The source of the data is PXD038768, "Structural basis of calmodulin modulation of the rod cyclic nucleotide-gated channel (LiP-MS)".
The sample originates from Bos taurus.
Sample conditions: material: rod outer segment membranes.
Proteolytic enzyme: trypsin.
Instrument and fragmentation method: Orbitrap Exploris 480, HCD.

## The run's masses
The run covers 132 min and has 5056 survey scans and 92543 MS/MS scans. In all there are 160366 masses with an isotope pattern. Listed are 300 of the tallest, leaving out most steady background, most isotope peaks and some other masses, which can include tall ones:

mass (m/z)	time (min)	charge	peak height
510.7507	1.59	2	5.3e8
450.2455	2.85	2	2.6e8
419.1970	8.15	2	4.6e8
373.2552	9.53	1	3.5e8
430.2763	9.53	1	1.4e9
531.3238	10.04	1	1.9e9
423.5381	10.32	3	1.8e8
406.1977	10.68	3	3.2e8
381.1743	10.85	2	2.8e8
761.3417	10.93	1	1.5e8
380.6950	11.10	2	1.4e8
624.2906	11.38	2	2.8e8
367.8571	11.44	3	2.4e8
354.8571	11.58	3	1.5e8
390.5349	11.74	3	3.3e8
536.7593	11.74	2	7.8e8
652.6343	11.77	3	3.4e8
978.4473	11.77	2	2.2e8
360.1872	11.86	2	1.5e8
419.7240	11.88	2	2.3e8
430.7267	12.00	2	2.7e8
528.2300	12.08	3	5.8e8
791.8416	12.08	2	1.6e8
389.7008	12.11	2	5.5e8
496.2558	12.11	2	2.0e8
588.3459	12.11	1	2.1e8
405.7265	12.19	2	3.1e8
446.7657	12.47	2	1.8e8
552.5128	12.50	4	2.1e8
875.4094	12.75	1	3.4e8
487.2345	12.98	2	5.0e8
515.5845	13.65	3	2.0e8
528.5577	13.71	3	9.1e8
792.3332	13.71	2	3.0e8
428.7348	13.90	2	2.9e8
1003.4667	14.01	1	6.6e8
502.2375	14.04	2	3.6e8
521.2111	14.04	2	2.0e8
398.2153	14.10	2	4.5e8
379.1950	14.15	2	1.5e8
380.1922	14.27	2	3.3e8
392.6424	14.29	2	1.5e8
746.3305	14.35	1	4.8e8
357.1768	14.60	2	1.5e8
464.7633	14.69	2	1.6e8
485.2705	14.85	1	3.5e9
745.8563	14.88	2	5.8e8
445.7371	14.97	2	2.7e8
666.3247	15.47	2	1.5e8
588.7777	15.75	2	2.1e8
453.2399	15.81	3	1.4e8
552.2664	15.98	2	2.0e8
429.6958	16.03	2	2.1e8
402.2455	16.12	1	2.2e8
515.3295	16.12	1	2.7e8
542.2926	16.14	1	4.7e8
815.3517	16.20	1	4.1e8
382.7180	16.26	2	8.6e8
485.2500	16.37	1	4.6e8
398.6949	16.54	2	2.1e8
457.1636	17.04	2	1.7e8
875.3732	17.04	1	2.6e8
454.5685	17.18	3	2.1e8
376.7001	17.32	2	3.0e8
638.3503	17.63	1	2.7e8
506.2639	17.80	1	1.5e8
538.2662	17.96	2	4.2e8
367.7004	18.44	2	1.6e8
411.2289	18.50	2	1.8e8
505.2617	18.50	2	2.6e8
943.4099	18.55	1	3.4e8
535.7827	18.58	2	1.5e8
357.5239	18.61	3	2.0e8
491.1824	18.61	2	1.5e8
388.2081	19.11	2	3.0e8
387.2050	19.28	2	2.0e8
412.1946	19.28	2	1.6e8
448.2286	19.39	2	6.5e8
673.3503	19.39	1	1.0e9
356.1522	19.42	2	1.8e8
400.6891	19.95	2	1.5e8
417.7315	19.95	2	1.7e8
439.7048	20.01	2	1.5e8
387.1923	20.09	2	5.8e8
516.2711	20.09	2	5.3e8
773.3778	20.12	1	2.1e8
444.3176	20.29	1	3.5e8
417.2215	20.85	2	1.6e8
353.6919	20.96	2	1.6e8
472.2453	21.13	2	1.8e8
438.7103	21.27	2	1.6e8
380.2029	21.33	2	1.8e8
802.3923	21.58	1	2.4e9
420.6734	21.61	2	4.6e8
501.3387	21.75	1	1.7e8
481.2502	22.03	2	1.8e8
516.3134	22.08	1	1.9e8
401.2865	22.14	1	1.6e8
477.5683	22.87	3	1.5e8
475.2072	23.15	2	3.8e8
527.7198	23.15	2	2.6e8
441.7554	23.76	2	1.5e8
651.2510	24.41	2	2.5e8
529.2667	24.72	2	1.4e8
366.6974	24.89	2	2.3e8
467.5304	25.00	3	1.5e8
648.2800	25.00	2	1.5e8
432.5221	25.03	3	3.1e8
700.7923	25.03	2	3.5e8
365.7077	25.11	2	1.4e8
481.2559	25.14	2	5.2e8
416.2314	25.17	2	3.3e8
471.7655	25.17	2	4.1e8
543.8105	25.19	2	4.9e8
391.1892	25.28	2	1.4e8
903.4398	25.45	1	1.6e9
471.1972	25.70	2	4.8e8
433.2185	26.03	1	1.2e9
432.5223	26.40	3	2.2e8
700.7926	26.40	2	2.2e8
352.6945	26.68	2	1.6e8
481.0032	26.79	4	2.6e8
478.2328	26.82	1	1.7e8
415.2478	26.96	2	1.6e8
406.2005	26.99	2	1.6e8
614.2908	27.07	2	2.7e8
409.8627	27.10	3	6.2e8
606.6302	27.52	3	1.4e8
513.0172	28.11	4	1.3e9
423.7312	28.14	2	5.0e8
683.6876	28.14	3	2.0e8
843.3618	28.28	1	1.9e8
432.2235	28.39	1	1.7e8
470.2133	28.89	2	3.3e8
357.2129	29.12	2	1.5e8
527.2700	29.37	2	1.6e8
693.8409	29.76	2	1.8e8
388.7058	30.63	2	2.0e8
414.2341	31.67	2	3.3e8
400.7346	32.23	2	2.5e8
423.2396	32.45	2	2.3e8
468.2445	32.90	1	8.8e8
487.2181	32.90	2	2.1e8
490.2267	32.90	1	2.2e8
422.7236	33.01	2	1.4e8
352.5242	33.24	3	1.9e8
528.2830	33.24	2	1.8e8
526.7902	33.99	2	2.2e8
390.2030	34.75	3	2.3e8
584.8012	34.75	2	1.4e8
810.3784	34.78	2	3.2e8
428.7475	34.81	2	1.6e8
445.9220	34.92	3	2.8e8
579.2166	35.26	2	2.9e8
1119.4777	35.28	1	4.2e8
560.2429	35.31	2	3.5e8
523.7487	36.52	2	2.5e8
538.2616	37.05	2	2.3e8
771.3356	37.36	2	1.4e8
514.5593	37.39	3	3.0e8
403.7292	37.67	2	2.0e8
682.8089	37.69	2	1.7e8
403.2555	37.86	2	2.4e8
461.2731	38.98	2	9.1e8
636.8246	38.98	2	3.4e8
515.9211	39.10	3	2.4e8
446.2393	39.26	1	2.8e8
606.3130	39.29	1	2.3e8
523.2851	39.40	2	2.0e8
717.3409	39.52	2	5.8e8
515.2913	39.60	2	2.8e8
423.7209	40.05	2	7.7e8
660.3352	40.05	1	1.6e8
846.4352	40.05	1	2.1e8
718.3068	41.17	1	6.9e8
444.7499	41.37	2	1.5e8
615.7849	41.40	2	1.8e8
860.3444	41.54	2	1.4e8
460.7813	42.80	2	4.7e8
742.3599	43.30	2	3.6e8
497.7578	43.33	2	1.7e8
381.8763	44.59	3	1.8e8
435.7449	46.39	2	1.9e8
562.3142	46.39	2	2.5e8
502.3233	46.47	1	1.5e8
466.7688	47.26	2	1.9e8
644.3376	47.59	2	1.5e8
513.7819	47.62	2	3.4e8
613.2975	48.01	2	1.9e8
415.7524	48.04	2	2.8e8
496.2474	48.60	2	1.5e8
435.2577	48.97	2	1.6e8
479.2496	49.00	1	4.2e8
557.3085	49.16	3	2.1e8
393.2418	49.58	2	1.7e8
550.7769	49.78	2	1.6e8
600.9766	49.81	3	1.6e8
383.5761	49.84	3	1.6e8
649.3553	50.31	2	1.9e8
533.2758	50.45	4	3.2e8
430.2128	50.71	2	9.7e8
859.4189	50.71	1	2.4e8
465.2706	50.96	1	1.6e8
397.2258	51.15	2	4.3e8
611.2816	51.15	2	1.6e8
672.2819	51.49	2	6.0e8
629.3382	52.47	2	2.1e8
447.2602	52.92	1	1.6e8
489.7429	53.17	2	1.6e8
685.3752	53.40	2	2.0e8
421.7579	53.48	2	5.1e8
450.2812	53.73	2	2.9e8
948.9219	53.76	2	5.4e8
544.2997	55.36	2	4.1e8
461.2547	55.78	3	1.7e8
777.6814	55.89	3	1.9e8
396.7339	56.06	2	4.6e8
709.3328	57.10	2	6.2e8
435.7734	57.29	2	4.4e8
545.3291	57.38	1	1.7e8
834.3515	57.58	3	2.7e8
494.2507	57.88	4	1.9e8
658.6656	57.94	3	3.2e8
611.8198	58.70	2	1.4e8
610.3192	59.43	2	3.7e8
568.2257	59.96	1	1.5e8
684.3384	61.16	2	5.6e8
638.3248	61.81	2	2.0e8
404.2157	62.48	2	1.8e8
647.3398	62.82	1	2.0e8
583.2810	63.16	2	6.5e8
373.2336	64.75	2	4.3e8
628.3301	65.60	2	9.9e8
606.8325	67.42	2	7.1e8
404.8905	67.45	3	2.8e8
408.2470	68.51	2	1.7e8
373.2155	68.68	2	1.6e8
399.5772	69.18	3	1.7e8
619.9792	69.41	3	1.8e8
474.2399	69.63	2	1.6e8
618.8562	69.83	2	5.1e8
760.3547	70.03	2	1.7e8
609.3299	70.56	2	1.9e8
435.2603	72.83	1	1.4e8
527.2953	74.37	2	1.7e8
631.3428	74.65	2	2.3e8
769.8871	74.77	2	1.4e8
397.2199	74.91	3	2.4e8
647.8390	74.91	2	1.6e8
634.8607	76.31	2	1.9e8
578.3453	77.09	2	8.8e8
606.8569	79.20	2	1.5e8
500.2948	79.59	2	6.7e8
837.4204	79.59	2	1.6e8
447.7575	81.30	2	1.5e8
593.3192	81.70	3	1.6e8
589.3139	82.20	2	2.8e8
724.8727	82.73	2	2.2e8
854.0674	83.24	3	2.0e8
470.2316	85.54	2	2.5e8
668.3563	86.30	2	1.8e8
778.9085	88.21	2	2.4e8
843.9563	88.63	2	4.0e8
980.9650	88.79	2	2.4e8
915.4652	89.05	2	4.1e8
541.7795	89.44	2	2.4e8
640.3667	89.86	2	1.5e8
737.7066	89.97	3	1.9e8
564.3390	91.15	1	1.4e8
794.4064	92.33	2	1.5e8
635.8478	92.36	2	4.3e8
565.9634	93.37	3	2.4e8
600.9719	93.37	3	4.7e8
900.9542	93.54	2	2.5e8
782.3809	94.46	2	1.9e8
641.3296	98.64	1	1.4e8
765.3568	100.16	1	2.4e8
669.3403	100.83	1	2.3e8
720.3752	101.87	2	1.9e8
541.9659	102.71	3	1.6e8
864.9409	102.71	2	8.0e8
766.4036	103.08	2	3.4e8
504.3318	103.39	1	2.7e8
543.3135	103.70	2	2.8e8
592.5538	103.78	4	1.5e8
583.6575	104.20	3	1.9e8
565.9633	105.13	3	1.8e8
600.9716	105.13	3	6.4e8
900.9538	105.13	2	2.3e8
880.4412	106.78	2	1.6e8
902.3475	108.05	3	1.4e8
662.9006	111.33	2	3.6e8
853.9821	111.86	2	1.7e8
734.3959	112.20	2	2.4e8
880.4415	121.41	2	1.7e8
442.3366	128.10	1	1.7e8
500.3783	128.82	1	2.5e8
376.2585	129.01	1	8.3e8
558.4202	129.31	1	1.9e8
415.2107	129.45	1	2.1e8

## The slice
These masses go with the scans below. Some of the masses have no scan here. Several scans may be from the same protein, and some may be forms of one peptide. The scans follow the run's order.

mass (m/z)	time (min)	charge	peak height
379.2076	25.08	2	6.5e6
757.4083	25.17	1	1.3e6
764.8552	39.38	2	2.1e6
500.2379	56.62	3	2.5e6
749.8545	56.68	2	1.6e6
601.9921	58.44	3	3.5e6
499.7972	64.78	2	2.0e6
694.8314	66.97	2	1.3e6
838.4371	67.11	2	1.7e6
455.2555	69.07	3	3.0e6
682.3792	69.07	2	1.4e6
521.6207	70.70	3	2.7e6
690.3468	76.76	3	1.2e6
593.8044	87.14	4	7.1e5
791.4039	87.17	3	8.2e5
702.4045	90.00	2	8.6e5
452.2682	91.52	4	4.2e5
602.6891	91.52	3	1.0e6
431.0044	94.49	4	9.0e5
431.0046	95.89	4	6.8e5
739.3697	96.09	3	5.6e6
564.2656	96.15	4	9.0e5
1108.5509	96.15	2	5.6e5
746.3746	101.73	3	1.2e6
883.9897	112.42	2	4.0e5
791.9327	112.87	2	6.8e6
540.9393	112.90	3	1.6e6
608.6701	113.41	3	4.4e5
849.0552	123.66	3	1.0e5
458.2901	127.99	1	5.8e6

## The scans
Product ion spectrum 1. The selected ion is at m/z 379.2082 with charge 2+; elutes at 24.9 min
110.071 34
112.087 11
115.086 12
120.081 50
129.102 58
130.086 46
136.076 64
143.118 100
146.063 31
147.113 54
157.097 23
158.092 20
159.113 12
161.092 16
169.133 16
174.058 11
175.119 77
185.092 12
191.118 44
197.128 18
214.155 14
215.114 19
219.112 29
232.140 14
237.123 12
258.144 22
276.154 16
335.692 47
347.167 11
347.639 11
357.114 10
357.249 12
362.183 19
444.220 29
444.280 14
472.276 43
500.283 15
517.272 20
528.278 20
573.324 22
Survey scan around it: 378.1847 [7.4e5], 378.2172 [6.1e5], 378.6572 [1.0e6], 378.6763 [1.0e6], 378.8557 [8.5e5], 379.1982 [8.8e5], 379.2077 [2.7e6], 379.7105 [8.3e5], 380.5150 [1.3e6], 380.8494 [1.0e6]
Sequence: SPESPIK, very high
From: Tissue factor (F3, P30931)
Matched peaks:
mz,ion
147.113,y1
357.249,y3
444.280,y4
573.324,y5
335.692,y6²⁺
185.092,b2
129.102,y1-H2O
130.086,y1-NH3
157.097,a2

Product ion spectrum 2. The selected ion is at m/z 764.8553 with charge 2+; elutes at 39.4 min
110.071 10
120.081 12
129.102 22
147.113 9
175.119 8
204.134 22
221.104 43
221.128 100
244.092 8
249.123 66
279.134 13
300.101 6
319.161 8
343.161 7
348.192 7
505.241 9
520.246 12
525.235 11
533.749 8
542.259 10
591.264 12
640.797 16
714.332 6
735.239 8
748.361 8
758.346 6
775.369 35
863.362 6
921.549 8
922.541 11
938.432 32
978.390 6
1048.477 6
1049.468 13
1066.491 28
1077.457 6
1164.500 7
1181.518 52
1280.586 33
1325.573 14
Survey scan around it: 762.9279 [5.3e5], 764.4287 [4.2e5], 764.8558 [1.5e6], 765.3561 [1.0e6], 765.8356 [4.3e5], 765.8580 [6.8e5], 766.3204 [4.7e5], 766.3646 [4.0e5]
Sequence: TFVDQYGQRDDGK, very high
From: Calbindin (CALB1, P04467)
Matched peaks:
mz,ion
147.113,y1
204.134,y2
319.161,y3
775.369,y7
938.432,y8
1066.491,y9
533.749,y9²⁺
1181.518,y10
591.264,y10²⁺
1280.586,y11
640.797,y11²⁺
714.332,y12²⁺
249.123,b2
348.192,b3
1325.573,b11
129.102,y1-H2O
758.346,y7-NH3
1048.477,y9-H2O
1049.468,y9-NH3
525.235,y9-NH3²⁺
1164.500,y10-NH3
221.128,a2
244.092,DQ internal
343.161,VDQ internal
120.081,imm(F)

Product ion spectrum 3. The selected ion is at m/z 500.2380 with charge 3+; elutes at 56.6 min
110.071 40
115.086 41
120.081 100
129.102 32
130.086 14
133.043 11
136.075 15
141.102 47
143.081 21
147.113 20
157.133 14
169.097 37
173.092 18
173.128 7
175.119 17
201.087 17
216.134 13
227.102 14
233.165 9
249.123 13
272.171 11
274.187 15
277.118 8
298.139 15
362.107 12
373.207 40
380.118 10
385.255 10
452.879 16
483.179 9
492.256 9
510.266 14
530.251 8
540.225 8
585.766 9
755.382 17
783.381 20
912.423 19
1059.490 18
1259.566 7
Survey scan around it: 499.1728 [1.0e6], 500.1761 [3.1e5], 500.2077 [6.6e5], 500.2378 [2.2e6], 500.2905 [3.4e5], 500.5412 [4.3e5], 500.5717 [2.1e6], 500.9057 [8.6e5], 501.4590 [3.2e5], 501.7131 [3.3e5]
Sequence: AAPAEFEC[Carbamidomethyl]IHPEK, very high
From: Copine-1 (CPNE1, Q08DB4)
Matched peaks:
mz,ion
147.113,y1
373.207,y3
510.266,y4
783.381,y6
912.423,y7
1059.490,y8
530.251,y8²⁺
1259.566,y10
452.879,y11³⁺
143.081,b2
129.102,y1-H2O
130.086,y1-NH3
492.256,y4-H2O
585.766,y9-H2O²⁺
115.086,a2
141.102,AP-CO internal
169.097,AP internal
173.092,AE-CO internal
201.087,AE internal
227.102,PE internal
249.123,EF-CO internal
277.118,EF internal
298.139,PAE internal
540.225,EC[Carbamidomethyl]IH internal
110.071,imm(H)
120.081,imm(F)
133.043,imm(C(cam))

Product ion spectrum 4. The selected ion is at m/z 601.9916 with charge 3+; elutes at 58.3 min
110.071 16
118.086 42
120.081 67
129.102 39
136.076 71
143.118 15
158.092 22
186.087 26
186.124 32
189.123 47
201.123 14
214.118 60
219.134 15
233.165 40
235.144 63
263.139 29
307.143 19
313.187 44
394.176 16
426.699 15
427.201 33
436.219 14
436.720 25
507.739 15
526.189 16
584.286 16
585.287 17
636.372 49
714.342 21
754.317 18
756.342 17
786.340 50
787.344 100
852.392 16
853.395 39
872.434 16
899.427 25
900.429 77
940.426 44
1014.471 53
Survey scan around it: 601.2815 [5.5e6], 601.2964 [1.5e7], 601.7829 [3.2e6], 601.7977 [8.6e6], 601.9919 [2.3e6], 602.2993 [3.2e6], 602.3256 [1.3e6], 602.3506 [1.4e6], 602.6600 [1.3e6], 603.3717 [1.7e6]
Sequence: NKQDLDINNIPTYKK, low
From: Calbindin (CALB1, P04467), if the peptide is right
Matched peaks:
mz,ion
636.372,y5
714.342,b6
129.102,y1-H2O
136.076,imm(Y)

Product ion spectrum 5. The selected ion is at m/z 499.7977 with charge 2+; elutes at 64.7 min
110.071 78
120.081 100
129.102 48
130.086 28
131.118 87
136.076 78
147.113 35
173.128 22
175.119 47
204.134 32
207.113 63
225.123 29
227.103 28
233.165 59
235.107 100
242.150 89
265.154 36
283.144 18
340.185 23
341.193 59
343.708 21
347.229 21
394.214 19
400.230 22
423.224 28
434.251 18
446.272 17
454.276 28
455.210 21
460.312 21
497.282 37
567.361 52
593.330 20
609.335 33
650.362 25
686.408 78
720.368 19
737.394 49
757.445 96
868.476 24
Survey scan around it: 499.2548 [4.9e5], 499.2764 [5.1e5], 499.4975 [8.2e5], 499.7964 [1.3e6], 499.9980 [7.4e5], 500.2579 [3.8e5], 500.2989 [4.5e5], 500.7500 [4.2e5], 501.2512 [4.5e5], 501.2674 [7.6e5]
Sequence: LQAPELTVK, very high
From: Selenoprotein H (SELENOH, A0AAA9TXF1)
Matched peaks:
mz,ion
147.113,y1
347.229,y3
460.312,y4
686.408,y6
343.708,y6²⁺
757.445,y7
242.150,b2
129.102,y1-H2O
130.086,y1-NH3
868.476,y8-NH3
434.251,y8-H2O²⁺
225.123,b2-NH3
340.185,PEL internal

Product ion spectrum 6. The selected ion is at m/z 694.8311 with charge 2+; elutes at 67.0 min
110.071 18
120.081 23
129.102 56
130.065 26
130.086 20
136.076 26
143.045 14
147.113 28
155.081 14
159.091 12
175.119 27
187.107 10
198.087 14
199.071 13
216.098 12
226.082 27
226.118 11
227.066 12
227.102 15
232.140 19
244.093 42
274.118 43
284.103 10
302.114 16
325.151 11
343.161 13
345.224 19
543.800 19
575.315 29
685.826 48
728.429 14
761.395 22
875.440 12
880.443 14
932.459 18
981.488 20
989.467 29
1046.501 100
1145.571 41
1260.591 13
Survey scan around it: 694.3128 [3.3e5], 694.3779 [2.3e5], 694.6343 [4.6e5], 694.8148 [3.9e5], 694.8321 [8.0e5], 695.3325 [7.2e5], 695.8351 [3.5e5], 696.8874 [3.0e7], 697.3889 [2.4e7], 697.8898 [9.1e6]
Sequence: QDVGGGNWTELGR, very high
From: Copine-1 (CPNE1, Q08DB4)
Matched peaks:
mz,ion
175.119,y1
232.140,y2
345.224,y3
575.315,y5
761.395,y6
875.440,y7
932.459,y8
1046.501,y10
1145.571,y11
1260.591,y12
244.093,b2
343.161,b3
226.082,b2-H2O
227.066,b2-NH3
325.151,b3-H2O
216.098,a2
685.826,prec-H2O²⁺
159.091,imm(W)

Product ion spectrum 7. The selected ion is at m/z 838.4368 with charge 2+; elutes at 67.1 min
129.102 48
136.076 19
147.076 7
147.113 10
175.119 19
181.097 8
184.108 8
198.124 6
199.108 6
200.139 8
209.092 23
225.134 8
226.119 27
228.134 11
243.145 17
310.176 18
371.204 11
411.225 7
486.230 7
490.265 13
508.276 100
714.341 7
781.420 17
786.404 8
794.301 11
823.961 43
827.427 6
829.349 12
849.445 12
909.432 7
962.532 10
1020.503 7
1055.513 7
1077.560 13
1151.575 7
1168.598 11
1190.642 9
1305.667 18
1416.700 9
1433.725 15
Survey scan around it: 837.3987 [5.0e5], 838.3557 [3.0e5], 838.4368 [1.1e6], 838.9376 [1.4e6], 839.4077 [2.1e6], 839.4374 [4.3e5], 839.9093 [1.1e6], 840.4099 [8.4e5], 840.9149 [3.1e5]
Sequence: NKQDLDINNIPTYK, very high
From: Calbindin (CALB1, P04467)
Matched peaks:
mz,ion
147.113,y1
310.176,y2
411.225,y3
508.276,y4
849.445,y7
962.532,y8
1077.560,y9
1190.642,y10
1305.667,y11
1433.725,y12
781.420,y13²⁺
243.145,b2
371.204,b3
486.230,b4
714.341,b6
827.427,b7
1055.513,b9
1168.598,b10
129.102,y1-H2O
490.265,y4-H2O
1416.700,y12-NH3
225.134,b2-H2O
226.119,b2-NH3
1151.575,b10-NH3
181.097,PT-H2O internal
199.108,PT internal
200.139,IN-CO internal
228.134,IN internal
136.076,imm(Y)

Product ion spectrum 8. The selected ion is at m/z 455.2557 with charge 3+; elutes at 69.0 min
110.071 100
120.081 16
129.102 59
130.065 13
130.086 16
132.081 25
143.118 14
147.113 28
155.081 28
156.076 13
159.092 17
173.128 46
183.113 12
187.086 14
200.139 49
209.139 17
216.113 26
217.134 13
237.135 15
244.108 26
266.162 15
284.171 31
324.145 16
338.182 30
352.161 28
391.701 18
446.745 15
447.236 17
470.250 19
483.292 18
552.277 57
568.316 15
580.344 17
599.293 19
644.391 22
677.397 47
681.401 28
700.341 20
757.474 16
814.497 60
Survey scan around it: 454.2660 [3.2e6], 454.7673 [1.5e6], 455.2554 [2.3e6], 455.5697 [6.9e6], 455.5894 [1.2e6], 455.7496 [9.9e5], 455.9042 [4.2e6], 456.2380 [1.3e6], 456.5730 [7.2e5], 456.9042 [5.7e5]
Sequence: GWAPFKPPPPAAK, high
From: Copine-1 (CPNE1, Q08DB4)
Matched peaks:
mz,ion
147.113,y1
483.292,y5
580.344,y6
677.397,y7
244.108,b2
129.102,y1-H2O
130.086,y1-NH3
200.139,y2-H2O
216.113,a2
120.081,imm(F)
159.092,imm(W)

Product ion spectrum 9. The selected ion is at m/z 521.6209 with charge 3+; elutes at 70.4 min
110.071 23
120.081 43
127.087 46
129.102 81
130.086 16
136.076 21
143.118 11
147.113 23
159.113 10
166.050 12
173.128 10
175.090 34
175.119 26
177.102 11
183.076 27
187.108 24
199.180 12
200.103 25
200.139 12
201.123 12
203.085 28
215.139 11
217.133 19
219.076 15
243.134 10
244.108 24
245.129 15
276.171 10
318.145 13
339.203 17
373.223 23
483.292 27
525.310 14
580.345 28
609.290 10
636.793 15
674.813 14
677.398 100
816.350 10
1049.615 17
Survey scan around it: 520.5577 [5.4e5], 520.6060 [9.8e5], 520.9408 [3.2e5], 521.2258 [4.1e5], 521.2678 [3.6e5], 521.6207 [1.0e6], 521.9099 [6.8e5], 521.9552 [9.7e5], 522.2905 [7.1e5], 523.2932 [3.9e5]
Relative to scan 8, this peptide measures about 199.10 Da heavier. Shared peaks include scan 8's y1, y5, y6 and y7.
Sequence: AQGWAPFKPPPPAAK, high
From: Copine-1 (CPNE1, Q08DB4)
Matched peaks:
mz,ion
147.113,y1
483.292,y5
580.345,y6
677.398,y7
339.203,y7²⁺
1049.615,y10
525.310,y10²⁺
200.103,b2
129.102,y1-H2O
130.086,y1-NH3
200.139,y2-H2O
201.123,y2-NH3
183.076,b2-NH3
373.223,PFK internal
120.081,imm(F)

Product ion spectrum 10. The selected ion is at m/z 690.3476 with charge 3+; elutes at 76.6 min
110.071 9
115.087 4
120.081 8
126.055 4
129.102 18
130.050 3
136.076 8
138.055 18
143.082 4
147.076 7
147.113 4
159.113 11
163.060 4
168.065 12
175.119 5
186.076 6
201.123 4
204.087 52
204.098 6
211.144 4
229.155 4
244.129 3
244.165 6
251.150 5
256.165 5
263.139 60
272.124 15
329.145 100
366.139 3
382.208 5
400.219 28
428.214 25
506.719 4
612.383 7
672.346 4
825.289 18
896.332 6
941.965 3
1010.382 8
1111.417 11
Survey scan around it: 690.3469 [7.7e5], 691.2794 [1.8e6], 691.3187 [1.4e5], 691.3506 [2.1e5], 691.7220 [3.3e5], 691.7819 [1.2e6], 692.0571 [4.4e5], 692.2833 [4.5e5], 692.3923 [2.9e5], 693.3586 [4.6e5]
Sequence: SVPLQHFC[Carbamidomethyl]GGDASTPIQVR, low
From: Copine-1 (CPNE1, Q08DB4), if the peptide is right
Matched peaks:
mz,ion
175.119,y1
612.383,y5
941.965,y17²⁺
159.113,a2
256.165,a3
110.071,imm(H)
120.081,imm(F)

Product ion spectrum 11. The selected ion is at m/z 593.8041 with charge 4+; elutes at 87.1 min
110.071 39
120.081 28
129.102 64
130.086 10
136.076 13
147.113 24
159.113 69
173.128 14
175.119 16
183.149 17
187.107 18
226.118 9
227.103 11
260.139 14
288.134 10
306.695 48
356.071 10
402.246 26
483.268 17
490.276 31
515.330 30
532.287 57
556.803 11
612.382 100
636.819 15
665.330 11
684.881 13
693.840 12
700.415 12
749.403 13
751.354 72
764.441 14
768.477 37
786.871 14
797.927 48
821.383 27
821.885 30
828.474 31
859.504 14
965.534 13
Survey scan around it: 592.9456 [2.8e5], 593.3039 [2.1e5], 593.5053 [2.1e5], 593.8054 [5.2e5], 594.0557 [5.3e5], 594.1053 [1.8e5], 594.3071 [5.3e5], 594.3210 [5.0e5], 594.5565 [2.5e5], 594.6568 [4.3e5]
Sequence: RFSVPLQHFC[Carbamidomethyl]GGDASTPIQVR, very high
From: Copine-1 (CPNE1, Q08DB4)
Matched peaks:
mz,ion
175.119,y1
402.246,y3
515.330,y4
612.382,y5
306.695,y5²⁺
490.276,b4
700.415,b6
828.474,b7
965.534,b8
483.268,b8²⁺
556.803,b9²⁺
636.819,b10²⁺
665.330,b11²⁺
693.840,b12²⁺
751.354,b13²⁺
786.871,b14²⁺
821.383,b15-H2O²⁺
159.113,SV-CO internal
187.107,SV internal
110.071,imm(H)
120.081,imm(F)
821.885,b15-H2O²⁺+i

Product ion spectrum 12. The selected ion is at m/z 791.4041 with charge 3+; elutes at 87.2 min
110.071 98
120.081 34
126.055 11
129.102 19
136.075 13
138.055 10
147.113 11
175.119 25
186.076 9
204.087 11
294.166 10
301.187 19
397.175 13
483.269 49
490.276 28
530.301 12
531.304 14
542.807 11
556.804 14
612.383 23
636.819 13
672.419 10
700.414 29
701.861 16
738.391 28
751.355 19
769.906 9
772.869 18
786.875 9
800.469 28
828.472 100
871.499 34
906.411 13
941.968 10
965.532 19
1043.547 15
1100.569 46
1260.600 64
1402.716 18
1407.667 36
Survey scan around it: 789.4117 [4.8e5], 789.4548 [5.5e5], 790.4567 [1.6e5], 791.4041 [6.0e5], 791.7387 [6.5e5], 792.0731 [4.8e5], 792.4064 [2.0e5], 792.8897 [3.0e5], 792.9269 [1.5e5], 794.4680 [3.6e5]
Same neutral mass as scan 11, at another charge and at about the same time. Recurring here: that scan's b8, b8²⁺, b9²⁺, b10²⁺, b13²⁺, b14²⁺, y1 and y5.
Sequence: RFSVPLQHFC[Carbamidomethyl]GGDASTPIQVR, very high
From: Copine-1 (CPNE1, Q08DB4)
Matched peaks:
mz,ion
175.119,y1
612.383,y5
800.469,y7
871.499,y8
1043.547,y10
1100.569,y11
1260.600,y12
1407.667,y13
772.869,y14²⁺
941.968,y17²⁺
490.276,b4
294.166,b5²⁺
700.414,b6
828.472,b7
965.532,b8
483.269,b8²⁺
556.804,b9²⁺
636.819,b10²⁺
751.355,b13²⁺
786.875,b14²⁺
672.419,a6
110.071,imm(H)
120.081,imm(F)

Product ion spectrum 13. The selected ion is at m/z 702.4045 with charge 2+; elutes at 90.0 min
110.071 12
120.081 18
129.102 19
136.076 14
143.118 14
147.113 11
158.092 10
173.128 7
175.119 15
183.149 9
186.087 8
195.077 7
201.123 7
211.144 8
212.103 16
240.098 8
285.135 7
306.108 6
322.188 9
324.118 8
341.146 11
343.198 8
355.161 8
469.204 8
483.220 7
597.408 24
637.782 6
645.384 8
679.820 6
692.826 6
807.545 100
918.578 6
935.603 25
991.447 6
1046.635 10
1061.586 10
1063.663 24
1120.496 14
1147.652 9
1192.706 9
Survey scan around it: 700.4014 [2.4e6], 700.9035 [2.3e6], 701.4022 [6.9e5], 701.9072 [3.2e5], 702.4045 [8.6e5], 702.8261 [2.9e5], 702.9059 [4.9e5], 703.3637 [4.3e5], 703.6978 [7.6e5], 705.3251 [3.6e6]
Sequence: NPEQQPIPLVLR, very high
From: Rho GTPase activating protein 1 (ARHGAP1, A0AAA9SMB1)
Matched peaks:
mz,ion
175.119,y1
597.408,y5
807.545,y7
935.603,y8
1063.663,y9
1192.706,y10
645.384,y11²⁺
212.103,b2
341.146,b3
469.204,b4
158.092,y1-NH3
918.578,y8-NH3
1046.635,y9-NH3
195.077,b2-NH3
324.118,b3-NH3
183.149,PI-CO internal
211.144,PI internal
355.161,PEQ internal
483.220,PEQQ internal

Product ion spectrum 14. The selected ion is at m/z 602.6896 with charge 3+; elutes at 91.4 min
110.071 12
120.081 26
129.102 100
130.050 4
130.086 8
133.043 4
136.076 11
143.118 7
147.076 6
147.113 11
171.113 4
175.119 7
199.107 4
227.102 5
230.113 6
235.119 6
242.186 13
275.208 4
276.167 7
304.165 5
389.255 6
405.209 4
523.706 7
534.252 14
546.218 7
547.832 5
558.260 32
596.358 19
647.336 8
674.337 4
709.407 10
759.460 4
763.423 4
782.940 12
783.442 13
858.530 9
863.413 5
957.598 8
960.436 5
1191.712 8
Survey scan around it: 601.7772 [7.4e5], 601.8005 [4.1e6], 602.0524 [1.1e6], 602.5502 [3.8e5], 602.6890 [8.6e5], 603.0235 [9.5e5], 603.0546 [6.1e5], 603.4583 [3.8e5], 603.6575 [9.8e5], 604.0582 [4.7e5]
Sequence: LKFPEPHVVLEELKK, very high
From: Selenoprotein H (SELENOH, A0AAA9TXF1)
Matched peaks:
mz,ion
147.113,y1
275.208,y2
759.460,y6
858.530,y7
957.598,y8
547.832,y9²⁺
1191.712,y10
596.358,y10²⁺
709.407,y12²⁺
782.940,y13²⁺
242.186,b2
389.255,b3
129.102,y1-H2O
130.086,y1-NH3
110.071,imm(H)
120.081,imm(F)
783.442,y13²⁺+i

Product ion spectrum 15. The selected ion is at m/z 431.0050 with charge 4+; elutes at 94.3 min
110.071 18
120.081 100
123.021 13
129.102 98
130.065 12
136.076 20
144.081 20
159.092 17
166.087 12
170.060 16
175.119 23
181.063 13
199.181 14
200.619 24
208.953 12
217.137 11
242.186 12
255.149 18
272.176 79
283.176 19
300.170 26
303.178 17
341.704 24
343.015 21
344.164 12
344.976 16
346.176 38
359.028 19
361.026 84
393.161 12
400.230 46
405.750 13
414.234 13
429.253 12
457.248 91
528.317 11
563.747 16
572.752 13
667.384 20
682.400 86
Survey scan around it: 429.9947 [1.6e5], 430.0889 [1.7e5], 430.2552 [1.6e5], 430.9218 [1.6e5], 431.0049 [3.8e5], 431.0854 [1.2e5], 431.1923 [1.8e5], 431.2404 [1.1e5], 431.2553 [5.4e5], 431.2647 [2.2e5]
Sequence: M[Oxidation]LT[Dehydrated]LPLMLKPGKPAGR, moderate
From: Copine-1 (CPNE1, Q08DB4), if the peptide is right
Matched peaks:
mz,ion
175.119,y1
303.178,y3
400.230,y4
200.619,y4²⁺
682.400,y7
341.704,y7²⁺
405.750,y8²⁺
344.164,b3
457.248,b4
667.384,b6
429.253,a4
283.176,KPG internal

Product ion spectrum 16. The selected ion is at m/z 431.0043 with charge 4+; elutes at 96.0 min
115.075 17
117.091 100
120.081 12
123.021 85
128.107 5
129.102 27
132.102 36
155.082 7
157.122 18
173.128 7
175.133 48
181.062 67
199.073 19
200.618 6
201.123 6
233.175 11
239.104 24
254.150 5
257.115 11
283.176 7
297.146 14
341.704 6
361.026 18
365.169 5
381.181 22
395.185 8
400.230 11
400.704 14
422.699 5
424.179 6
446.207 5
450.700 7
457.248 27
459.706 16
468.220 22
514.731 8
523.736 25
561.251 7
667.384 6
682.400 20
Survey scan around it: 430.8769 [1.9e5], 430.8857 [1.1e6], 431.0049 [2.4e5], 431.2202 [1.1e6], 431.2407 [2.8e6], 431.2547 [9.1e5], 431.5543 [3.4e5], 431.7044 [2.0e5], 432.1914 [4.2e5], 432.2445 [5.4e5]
Sequence: no confident match

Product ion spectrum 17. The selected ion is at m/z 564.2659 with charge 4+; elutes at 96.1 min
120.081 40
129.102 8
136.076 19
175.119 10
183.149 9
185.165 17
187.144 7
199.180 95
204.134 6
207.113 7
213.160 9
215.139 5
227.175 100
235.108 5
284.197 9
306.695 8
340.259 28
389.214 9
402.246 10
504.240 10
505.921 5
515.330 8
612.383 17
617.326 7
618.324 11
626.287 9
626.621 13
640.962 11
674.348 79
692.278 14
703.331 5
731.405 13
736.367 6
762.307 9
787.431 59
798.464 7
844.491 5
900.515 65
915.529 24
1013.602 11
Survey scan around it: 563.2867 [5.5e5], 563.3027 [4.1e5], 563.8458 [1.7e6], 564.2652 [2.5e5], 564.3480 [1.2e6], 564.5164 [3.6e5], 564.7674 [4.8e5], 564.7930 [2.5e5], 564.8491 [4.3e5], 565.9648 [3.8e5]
Sequence: FSVPLQHFC[Carbamidomethyl]GGDASTPIQVR, carrying a calcium ion in place of two protons (+37.947 Da) at an undetermined site, low
From: Copine-1 (CPNE1, Q08DB4), if the peptide is right
Matched peaks:
mz,ion
175.119,y1
402.246,y3
515.330,y4
612.383,y5
306.695,y5²⁺
640.962,y17³⁺
235.108,b2
692.278,b12²⁺
762.307,b14-H2O²⁺
207.113,a2
120.081,imm(F)

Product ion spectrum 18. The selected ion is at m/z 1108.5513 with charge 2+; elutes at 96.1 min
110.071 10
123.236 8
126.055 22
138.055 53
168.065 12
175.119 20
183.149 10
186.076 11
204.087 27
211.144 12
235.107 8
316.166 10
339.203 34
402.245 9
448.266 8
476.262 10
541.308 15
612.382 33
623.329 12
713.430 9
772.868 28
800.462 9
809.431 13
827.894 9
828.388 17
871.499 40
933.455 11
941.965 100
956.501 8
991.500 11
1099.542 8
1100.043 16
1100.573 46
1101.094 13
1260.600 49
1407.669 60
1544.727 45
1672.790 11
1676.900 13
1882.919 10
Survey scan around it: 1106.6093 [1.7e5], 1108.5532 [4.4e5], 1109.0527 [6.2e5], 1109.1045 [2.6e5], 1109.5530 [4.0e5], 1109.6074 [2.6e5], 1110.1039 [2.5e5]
Compared with scan 11, this peptide measures about 156.10 Da lighter. Recurring here: that scan's y1, y3 and y5. Shifted by that mass: scan 11's b8 to 809.431 (b7 here).
Sequence: FSVPLQHFC[Carbamidomethyl]GGDASTPIQVR, very high
From: Copine-1 (CPNE1, Q08DB4)
Matched peaks:
mz,ion
175.119,y1
402.245,y3
612.382,y5
713.430,y6
800.462,y7
871.499,y8
1100.573,y11
1260.600,y12
1407.669,y13
1544.727,y14
772.868,y14²⁺
1672.790,y15
1882.919,y17
941.965,y17²⁺
991.500,y18²⁺
235.107,b2
809.431,b7
956.501,b8
827.894,y15-H2O²⁺
828.388,y15-NH3²⁺
933.455,y17-NH3²⁺
316.166,b3-H2O
1099.542,prec-H2O²⁺
1100.043,prec-NH3²⁺
183.149,PL-CO internal
211.144,PL internal
339.203,PLQ internal
476.262,PLQH internal
623.329,PLQHF internal
110.071,imm(H)

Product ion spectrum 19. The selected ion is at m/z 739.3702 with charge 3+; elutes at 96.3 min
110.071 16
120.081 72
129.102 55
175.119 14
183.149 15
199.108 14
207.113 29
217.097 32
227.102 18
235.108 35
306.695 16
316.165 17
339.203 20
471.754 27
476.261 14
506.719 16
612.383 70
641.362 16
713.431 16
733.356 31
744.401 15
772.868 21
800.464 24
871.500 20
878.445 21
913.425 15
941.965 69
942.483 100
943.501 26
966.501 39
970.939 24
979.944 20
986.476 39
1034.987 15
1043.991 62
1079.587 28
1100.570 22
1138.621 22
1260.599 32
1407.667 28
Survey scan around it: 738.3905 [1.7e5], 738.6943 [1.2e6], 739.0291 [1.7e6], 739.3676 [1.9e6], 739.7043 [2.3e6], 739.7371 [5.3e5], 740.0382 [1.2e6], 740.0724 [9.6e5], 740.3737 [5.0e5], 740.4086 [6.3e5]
Same neutral mass as scan 18, in a different charge state and at about the same time. Recurring here: scan 18's y6, y7, y8, y11, y12, y13, y14²⁺ and y17²⁺.
Sequence: FSVPLQHFC[Carbamidomethyl]GGDASTPIQVR, very high
From: Copine-1 (CPNE1, Q08DB4)
Matched peaks:
mz,ion
175.119,y1
612.383,y5
306.695,y5²⁺
713.431,y6
800.464,y7
871.500,y8
1100.570,y11
1260.599,y12
1407.667,y13
772.868,y14²⁺
941.965,y17²⁺
235.108,b2
217.097,b2-H2O
316.165,b3-H2O
207.113,a2
199.108,TP internal
339.203,PLQ internal
476.261,PLQH internal
110.071,imm(H)
120.081,imm(F)

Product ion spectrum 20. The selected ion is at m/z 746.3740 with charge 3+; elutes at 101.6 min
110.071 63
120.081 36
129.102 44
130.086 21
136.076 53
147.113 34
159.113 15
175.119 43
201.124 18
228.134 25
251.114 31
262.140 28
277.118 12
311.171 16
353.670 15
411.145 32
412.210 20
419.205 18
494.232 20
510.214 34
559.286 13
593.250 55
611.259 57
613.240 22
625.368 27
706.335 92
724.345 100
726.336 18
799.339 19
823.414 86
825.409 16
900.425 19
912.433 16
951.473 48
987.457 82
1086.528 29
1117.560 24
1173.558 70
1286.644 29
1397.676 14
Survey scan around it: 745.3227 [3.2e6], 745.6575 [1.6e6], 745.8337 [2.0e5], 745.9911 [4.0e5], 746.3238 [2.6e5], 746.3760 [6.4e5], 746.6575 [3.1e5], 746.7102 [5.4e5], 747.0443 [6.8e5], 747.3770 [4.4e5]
Sequence: [Acetyl]-AHC[Carbamidomethyl]VTLVQLSVSC[Carbamidomethyl]DHLIDK, very high
From: Copine-1 (CPNE1, Q08DB4)
Matched peaks:
mz,ion
147.113,y1
262.140,y2
625.368,y5
900.425,y7
987.457,y8
494.232,y8²⁺
1086.528,y9
1173.558,y10
1286.644,y11
251.114,b2
411.145,b3
510.214,b4
611.259,b5
724.345,b6
823.414,b7
412.210,b7²⁺
951.473,b8
129.102,y1-H2O
130.086,y1-NH3
1397.676,y12-NH3
593.250,b5-H2O
706.335,b6-H2O
353.670,b6-H2O²⁺
201.124,VT internal
228.134,VQ internal
110.071,imm(H)

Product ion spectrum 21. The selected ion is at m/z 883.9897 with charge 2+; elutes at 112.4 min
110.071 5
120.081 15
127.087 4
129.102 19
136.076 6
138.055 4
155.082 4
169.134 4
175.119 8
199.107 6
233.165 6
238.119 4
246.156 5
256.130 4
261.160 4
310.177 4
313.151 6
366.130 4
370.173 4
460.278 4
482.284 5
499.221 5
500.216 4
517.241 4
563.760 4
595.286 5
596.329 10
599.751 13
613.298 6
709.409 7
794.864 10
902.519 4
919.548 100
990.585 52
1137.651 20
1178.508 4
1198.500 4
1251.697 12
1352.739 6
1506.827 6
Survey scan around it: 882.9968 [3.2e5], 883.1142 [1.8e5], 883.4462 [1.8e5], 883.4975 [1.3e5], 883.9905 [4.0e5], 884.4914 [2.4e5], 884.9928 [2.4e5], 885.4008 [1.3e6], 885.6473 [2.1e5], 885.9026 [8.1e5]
Sequence: LFGPTNFAPIINHVAR, very high
From: Copine-1 (CPNE1, Q08DB4)
Matched peaks:
mz,ion
175.119,y1
246.156,y2
482.284,y4
596.329,y5
709.409,y6
919.548,y8
460.278,y8²⁺
990.585,y9
1137.651,y10
1251.697,y11
1352.739,y12
1506.827,y14
261.160,b2
902.519,y8-NH3
613.298,b6-NH3
233.165,a2
127.087,GP-CO internal
155.082,GP internal
199.107,PT internal
238.119,GPT-H2O internal
256.130,GPT internal
313.151,PTN internal
370.173,GPTN internal
110.071,imm(H)
120.081,imm(F)

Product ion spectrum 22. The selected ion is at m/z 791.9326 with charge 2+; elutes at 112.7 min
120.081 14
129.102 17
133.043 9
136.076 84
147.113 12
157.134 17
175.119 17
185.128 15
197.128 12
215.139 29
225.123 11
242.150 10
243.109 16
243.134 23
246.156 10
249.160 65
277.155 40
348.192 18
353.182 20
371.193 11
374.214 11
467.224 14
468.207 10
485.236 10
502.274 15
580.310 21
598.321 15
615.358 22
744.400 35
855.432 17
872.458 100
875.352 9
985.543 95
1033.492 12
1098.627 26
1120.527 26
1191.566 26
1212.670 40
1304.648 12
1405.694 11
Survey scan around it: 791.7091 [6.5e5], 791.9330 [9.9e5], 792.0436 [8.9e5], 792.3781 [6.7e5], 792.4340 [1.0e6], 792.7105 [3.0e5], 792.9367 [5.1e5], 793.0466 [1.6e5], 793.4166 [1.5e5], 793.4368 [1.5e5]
Sequence: ELQNLIQELQQAR, very high
From: Calbindin (CALB1, P04467)
Matched peaks:
mz,ion
175.119,y1
246.156,y2
374.214,y3
502.274,y4
615.358,y5
744.400,y6
872.458,y7
985.543,y8
1098.627,y9
1212.670,y10
243.134,b2
371.193,b3
485.236,b4
598.321,b5
855.432,y7-NH3
225.123,b2-H2O
353.182,b3-H2O
467.224,b4-H2O
468.207,b4-NH3
580.310,b5-H2O
215.139,a2
242.150,LQ internal
243.109,QN internal
Another precursor seems to contribute: YLALESMC[Carbamidomethyl]TLASSEFSHEAVK (3+, m/z 791.71): y1 147.113, b2 277.155, b3 348.192, y9 1033.492, y10 1120.527, y11 1191.566, y12 1304.648, y13 1405.694

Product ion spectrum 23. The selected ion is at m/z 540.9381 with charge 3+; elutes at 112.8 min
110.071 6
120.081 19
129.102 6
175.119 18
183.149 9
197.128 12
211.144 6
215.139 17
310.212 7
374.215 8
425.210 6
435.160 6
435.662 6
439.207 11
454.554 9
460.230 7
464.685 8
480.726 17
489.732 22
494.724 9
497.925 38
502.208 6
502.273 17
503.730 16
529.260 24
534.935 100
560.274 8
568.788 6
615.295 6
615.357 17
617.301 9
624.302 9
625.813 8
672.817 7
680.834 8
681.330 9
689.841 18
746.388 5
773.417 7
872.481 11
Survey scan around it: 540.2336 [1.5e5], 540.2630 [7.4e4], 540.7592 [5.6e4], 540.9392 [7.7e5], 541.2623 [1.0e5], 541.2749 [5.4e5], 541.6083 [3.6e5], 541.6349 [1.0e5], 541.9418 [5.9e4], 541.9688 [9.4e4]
Against scan 22, this peptide measures about 37.94 Da heavier. Recurring here: scan 22's y1, y3, y4 and y5.
Sequence: ELQNLIQELQQAR with a calcium ion in place of two protons (+37.947 Da); the site is not settled, high
From: Calbindin (CALB1, P04467)
Matched peaks:
mz,ion
175.119,y1
374.215,y3
502.273,y4
615.357,y5
568.788,y9²⁺
625.813,y10²⁺
689.841,y11²⁺
460.230,y11³⁺
746.388,y12²⁺
497.925,y12³⁺
503.730,y8-NH3²⁺
560.274,y9-NH3²⁺
617.301,y10-NH3²⁺
680.834,y11-H2O²⁺
681.330,y11-NH3²⁺
215.139,a2
534.935,prec-H2O³⁺

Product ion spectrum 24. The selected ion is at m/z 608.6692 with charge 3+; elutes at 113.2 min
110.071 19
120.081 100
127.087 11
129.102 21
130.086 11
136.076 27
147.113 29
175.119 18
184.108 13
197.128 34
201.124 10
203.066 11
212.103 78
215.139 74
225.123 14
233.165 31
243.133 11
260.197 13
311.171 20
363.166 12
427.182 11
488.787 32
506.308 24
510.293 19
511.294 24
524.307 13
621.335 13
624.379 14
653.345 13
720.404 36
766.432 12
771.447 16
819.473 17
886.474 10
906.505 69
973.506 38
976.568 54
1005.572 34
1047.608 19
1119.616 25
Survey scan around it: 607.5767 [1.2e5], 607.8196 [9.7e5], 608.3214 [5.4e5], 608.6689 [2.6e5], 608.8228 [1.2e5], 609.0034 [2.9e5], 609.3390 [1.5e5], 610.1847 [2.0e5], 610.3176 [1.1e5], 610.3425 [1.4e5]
Sequence: LFGPTNFAPIINH[Carbamidomethyl]VAR, very low
From: Copine-1 (CPNE1, Q08DB4), if the peptide is right
Matched peaks:
mz,ion
175.119,y1
653.345,y5
766.432,y6
976.568,y8
488.787,y8²⁺
1047.608,y9
524.307,y9²⁺
233.165,a2
363.166,TNF internal
110.071,imm(H)
120.081,imm(F)

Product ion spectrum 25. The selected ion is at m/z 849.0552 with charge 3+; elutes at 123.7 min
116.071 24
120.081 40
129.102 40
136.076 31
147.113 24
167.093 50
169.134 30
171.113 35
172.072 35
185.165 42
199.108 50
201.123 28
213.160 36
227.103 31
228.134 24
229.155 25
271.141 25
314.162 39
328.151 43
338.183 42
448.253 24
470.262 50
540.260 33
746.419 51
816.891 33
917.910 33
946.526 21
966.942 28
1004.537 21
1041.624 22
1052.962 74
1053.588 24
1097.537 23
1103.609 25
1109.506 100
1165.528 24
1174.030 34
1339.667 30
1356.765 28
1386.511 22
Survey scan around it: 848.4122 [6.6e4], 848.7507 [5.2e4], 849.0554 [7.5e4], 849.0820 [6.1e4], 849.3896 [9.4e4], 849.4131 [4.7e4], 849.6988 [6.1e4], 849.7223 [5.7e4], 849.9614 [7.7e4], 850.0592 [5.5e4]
Sequence: TPELGDDDFLGGAEC[Carbamidomethyl]SLGQIVSSR plus a sodium ion in place of a proton (+21.982 Da), site not determined, low
From: Copine-1 (CPNE1, Q08DB4), if the peptide is right
Matched peaks:
mz,ion
448.253,y4
746.419,y7
946.526,y9
966.942,y18²⁺
1052.962,y20²⁺
1109.506,y21²⁺
1174.030,y22²⁺
199.108,b2
328.151,b3
171.113,a2
228.134,LGG internal
120.081,imm(F)

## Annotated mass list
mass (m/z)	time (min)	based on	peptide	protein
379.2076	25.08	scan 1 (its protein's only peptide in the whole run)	SPESPIK	F3 (rests on one peptide)
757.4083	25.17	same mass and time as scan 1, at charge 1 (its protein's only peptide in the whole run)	SPESPIK	F3 (rests on one peptide)
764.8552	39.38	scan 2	TFVDQYGQRDDGK	CALB1
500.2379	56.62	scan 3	AAPAEFEC[Carbamidomethyl]IHPEK	CPNE1
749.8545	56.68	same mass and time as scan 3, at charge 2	AAPAEFEC[Carbamidomethyl]IHPEK	CPNE1
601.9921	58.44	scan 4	NKQDLDINNIPTYKK (uncertain)	CALB1, if the peptide is right
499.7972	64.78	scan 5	LQAPELTVK	SELENOH
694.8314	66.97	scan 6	QDVGGGNWTELGR	CPNE1
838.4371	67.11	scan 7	NKQDLDINNIPTYK	CALB1
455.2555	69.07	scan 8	GWAPFKPPPPAAK	CPNE1
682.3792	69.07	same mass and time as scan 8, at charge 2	GWAPFKPPPPAAK	CPNE1
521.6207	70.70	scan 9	AQGWAPFKPPPPAAK	CPNE1
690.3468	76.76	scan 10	SVPLQHFC[Carbamidomethyl]GGDASTPIQVR (uncertain)	CPNE1, if the peptide is right
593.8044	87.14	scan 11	RFSVPLQHFC[Carbamidomethyl]GGDASTPIQVR	CPNE1
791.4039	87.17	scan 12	RFSVPLQHFC[Carbamidomethyl]GGDASTPIQVR	CPNE1
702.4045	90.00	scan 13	NPEQQPIPLVLR	ARHGAP1
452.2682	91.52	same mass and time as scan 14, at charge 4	LKFPEPHVVLEELKK	SELENOH
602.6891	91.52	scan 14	LKFPEPHVVLEELKK	SELENOH
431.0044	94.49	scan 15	M[Oxidation]LT[Dehydrated]LPLMLKPGKPAGR (uncertain)	CPNE1, if the peptide is right
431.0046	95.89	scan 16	unknown	-
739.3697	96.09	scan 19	FSVPLQHFC[Carbamidomethyl]GGDASTPIQVR	CPNE1
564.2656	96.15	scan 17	FSVPLQHFC[Carbamidomethyl]GGDASTPIQVR with a calcium ion in place of two protons (+37.947 Da); the site is not settled (only a guess)	CPNE1, if the peptide is right
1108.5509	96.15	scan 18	FSVPLQHFC[Carbamidomethyl]GGDASTPIQVR	CPNE1
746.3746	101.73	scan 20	[Acetyl]-AHC[Carbamidomethyl]VTLVQLSVSC[Carbamidomethyl]DHLIDK	CPNE1
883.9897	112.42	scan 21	LFGPTNFAPIINHVAR	CPNE1
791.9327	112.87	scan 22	ELQNLIQELQQAR	CALB1
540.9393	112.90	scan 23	ELQNLIQELQQAR with a calcium ion in place of two protons (+37.947 Da); the site is not settled	CALB1
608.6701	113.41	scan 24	LFGPTNFAPIINH[Carbamidomethyl]VAR (only a guess)	CPNE1, if the peptide is right
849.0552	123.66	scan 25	TPELGDDDFLGGAEC[Carbamidomethyl]SLGQIVSSR, carrying a sodium ion in place of a proton (+21.982 Da) at an undetermined site (only a guess)	CPNE1, if the peptide is right
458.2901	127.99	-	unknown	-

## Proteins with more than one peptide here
- Scans 2, 7, 22 and 23: 3 peptides of Calbindin (CALB1, P04467). These scans cover residues 35-47, 60-72 and 222-235 of its 261 residues. Scan 4 may belong here too.
- Scans 3, 6, 8, 9, 11, 12, 18, 19, 20 and 21: 8 peptides of Copine-1 (CPNE1, Q08DB4). These scans cover residues 2-20, 34-46, 191-211, 236-248, 385-400 and 515-529 of its 537 residues. Scans 10, 15, 17, 24 and 25 may belong here too.
- Scans 5 and 14: 2 peptides of Selenoprotein H (SELENOH, A0AAA9TXF1). These scans cover residues 60-68 and 105-119 of its 122 residues.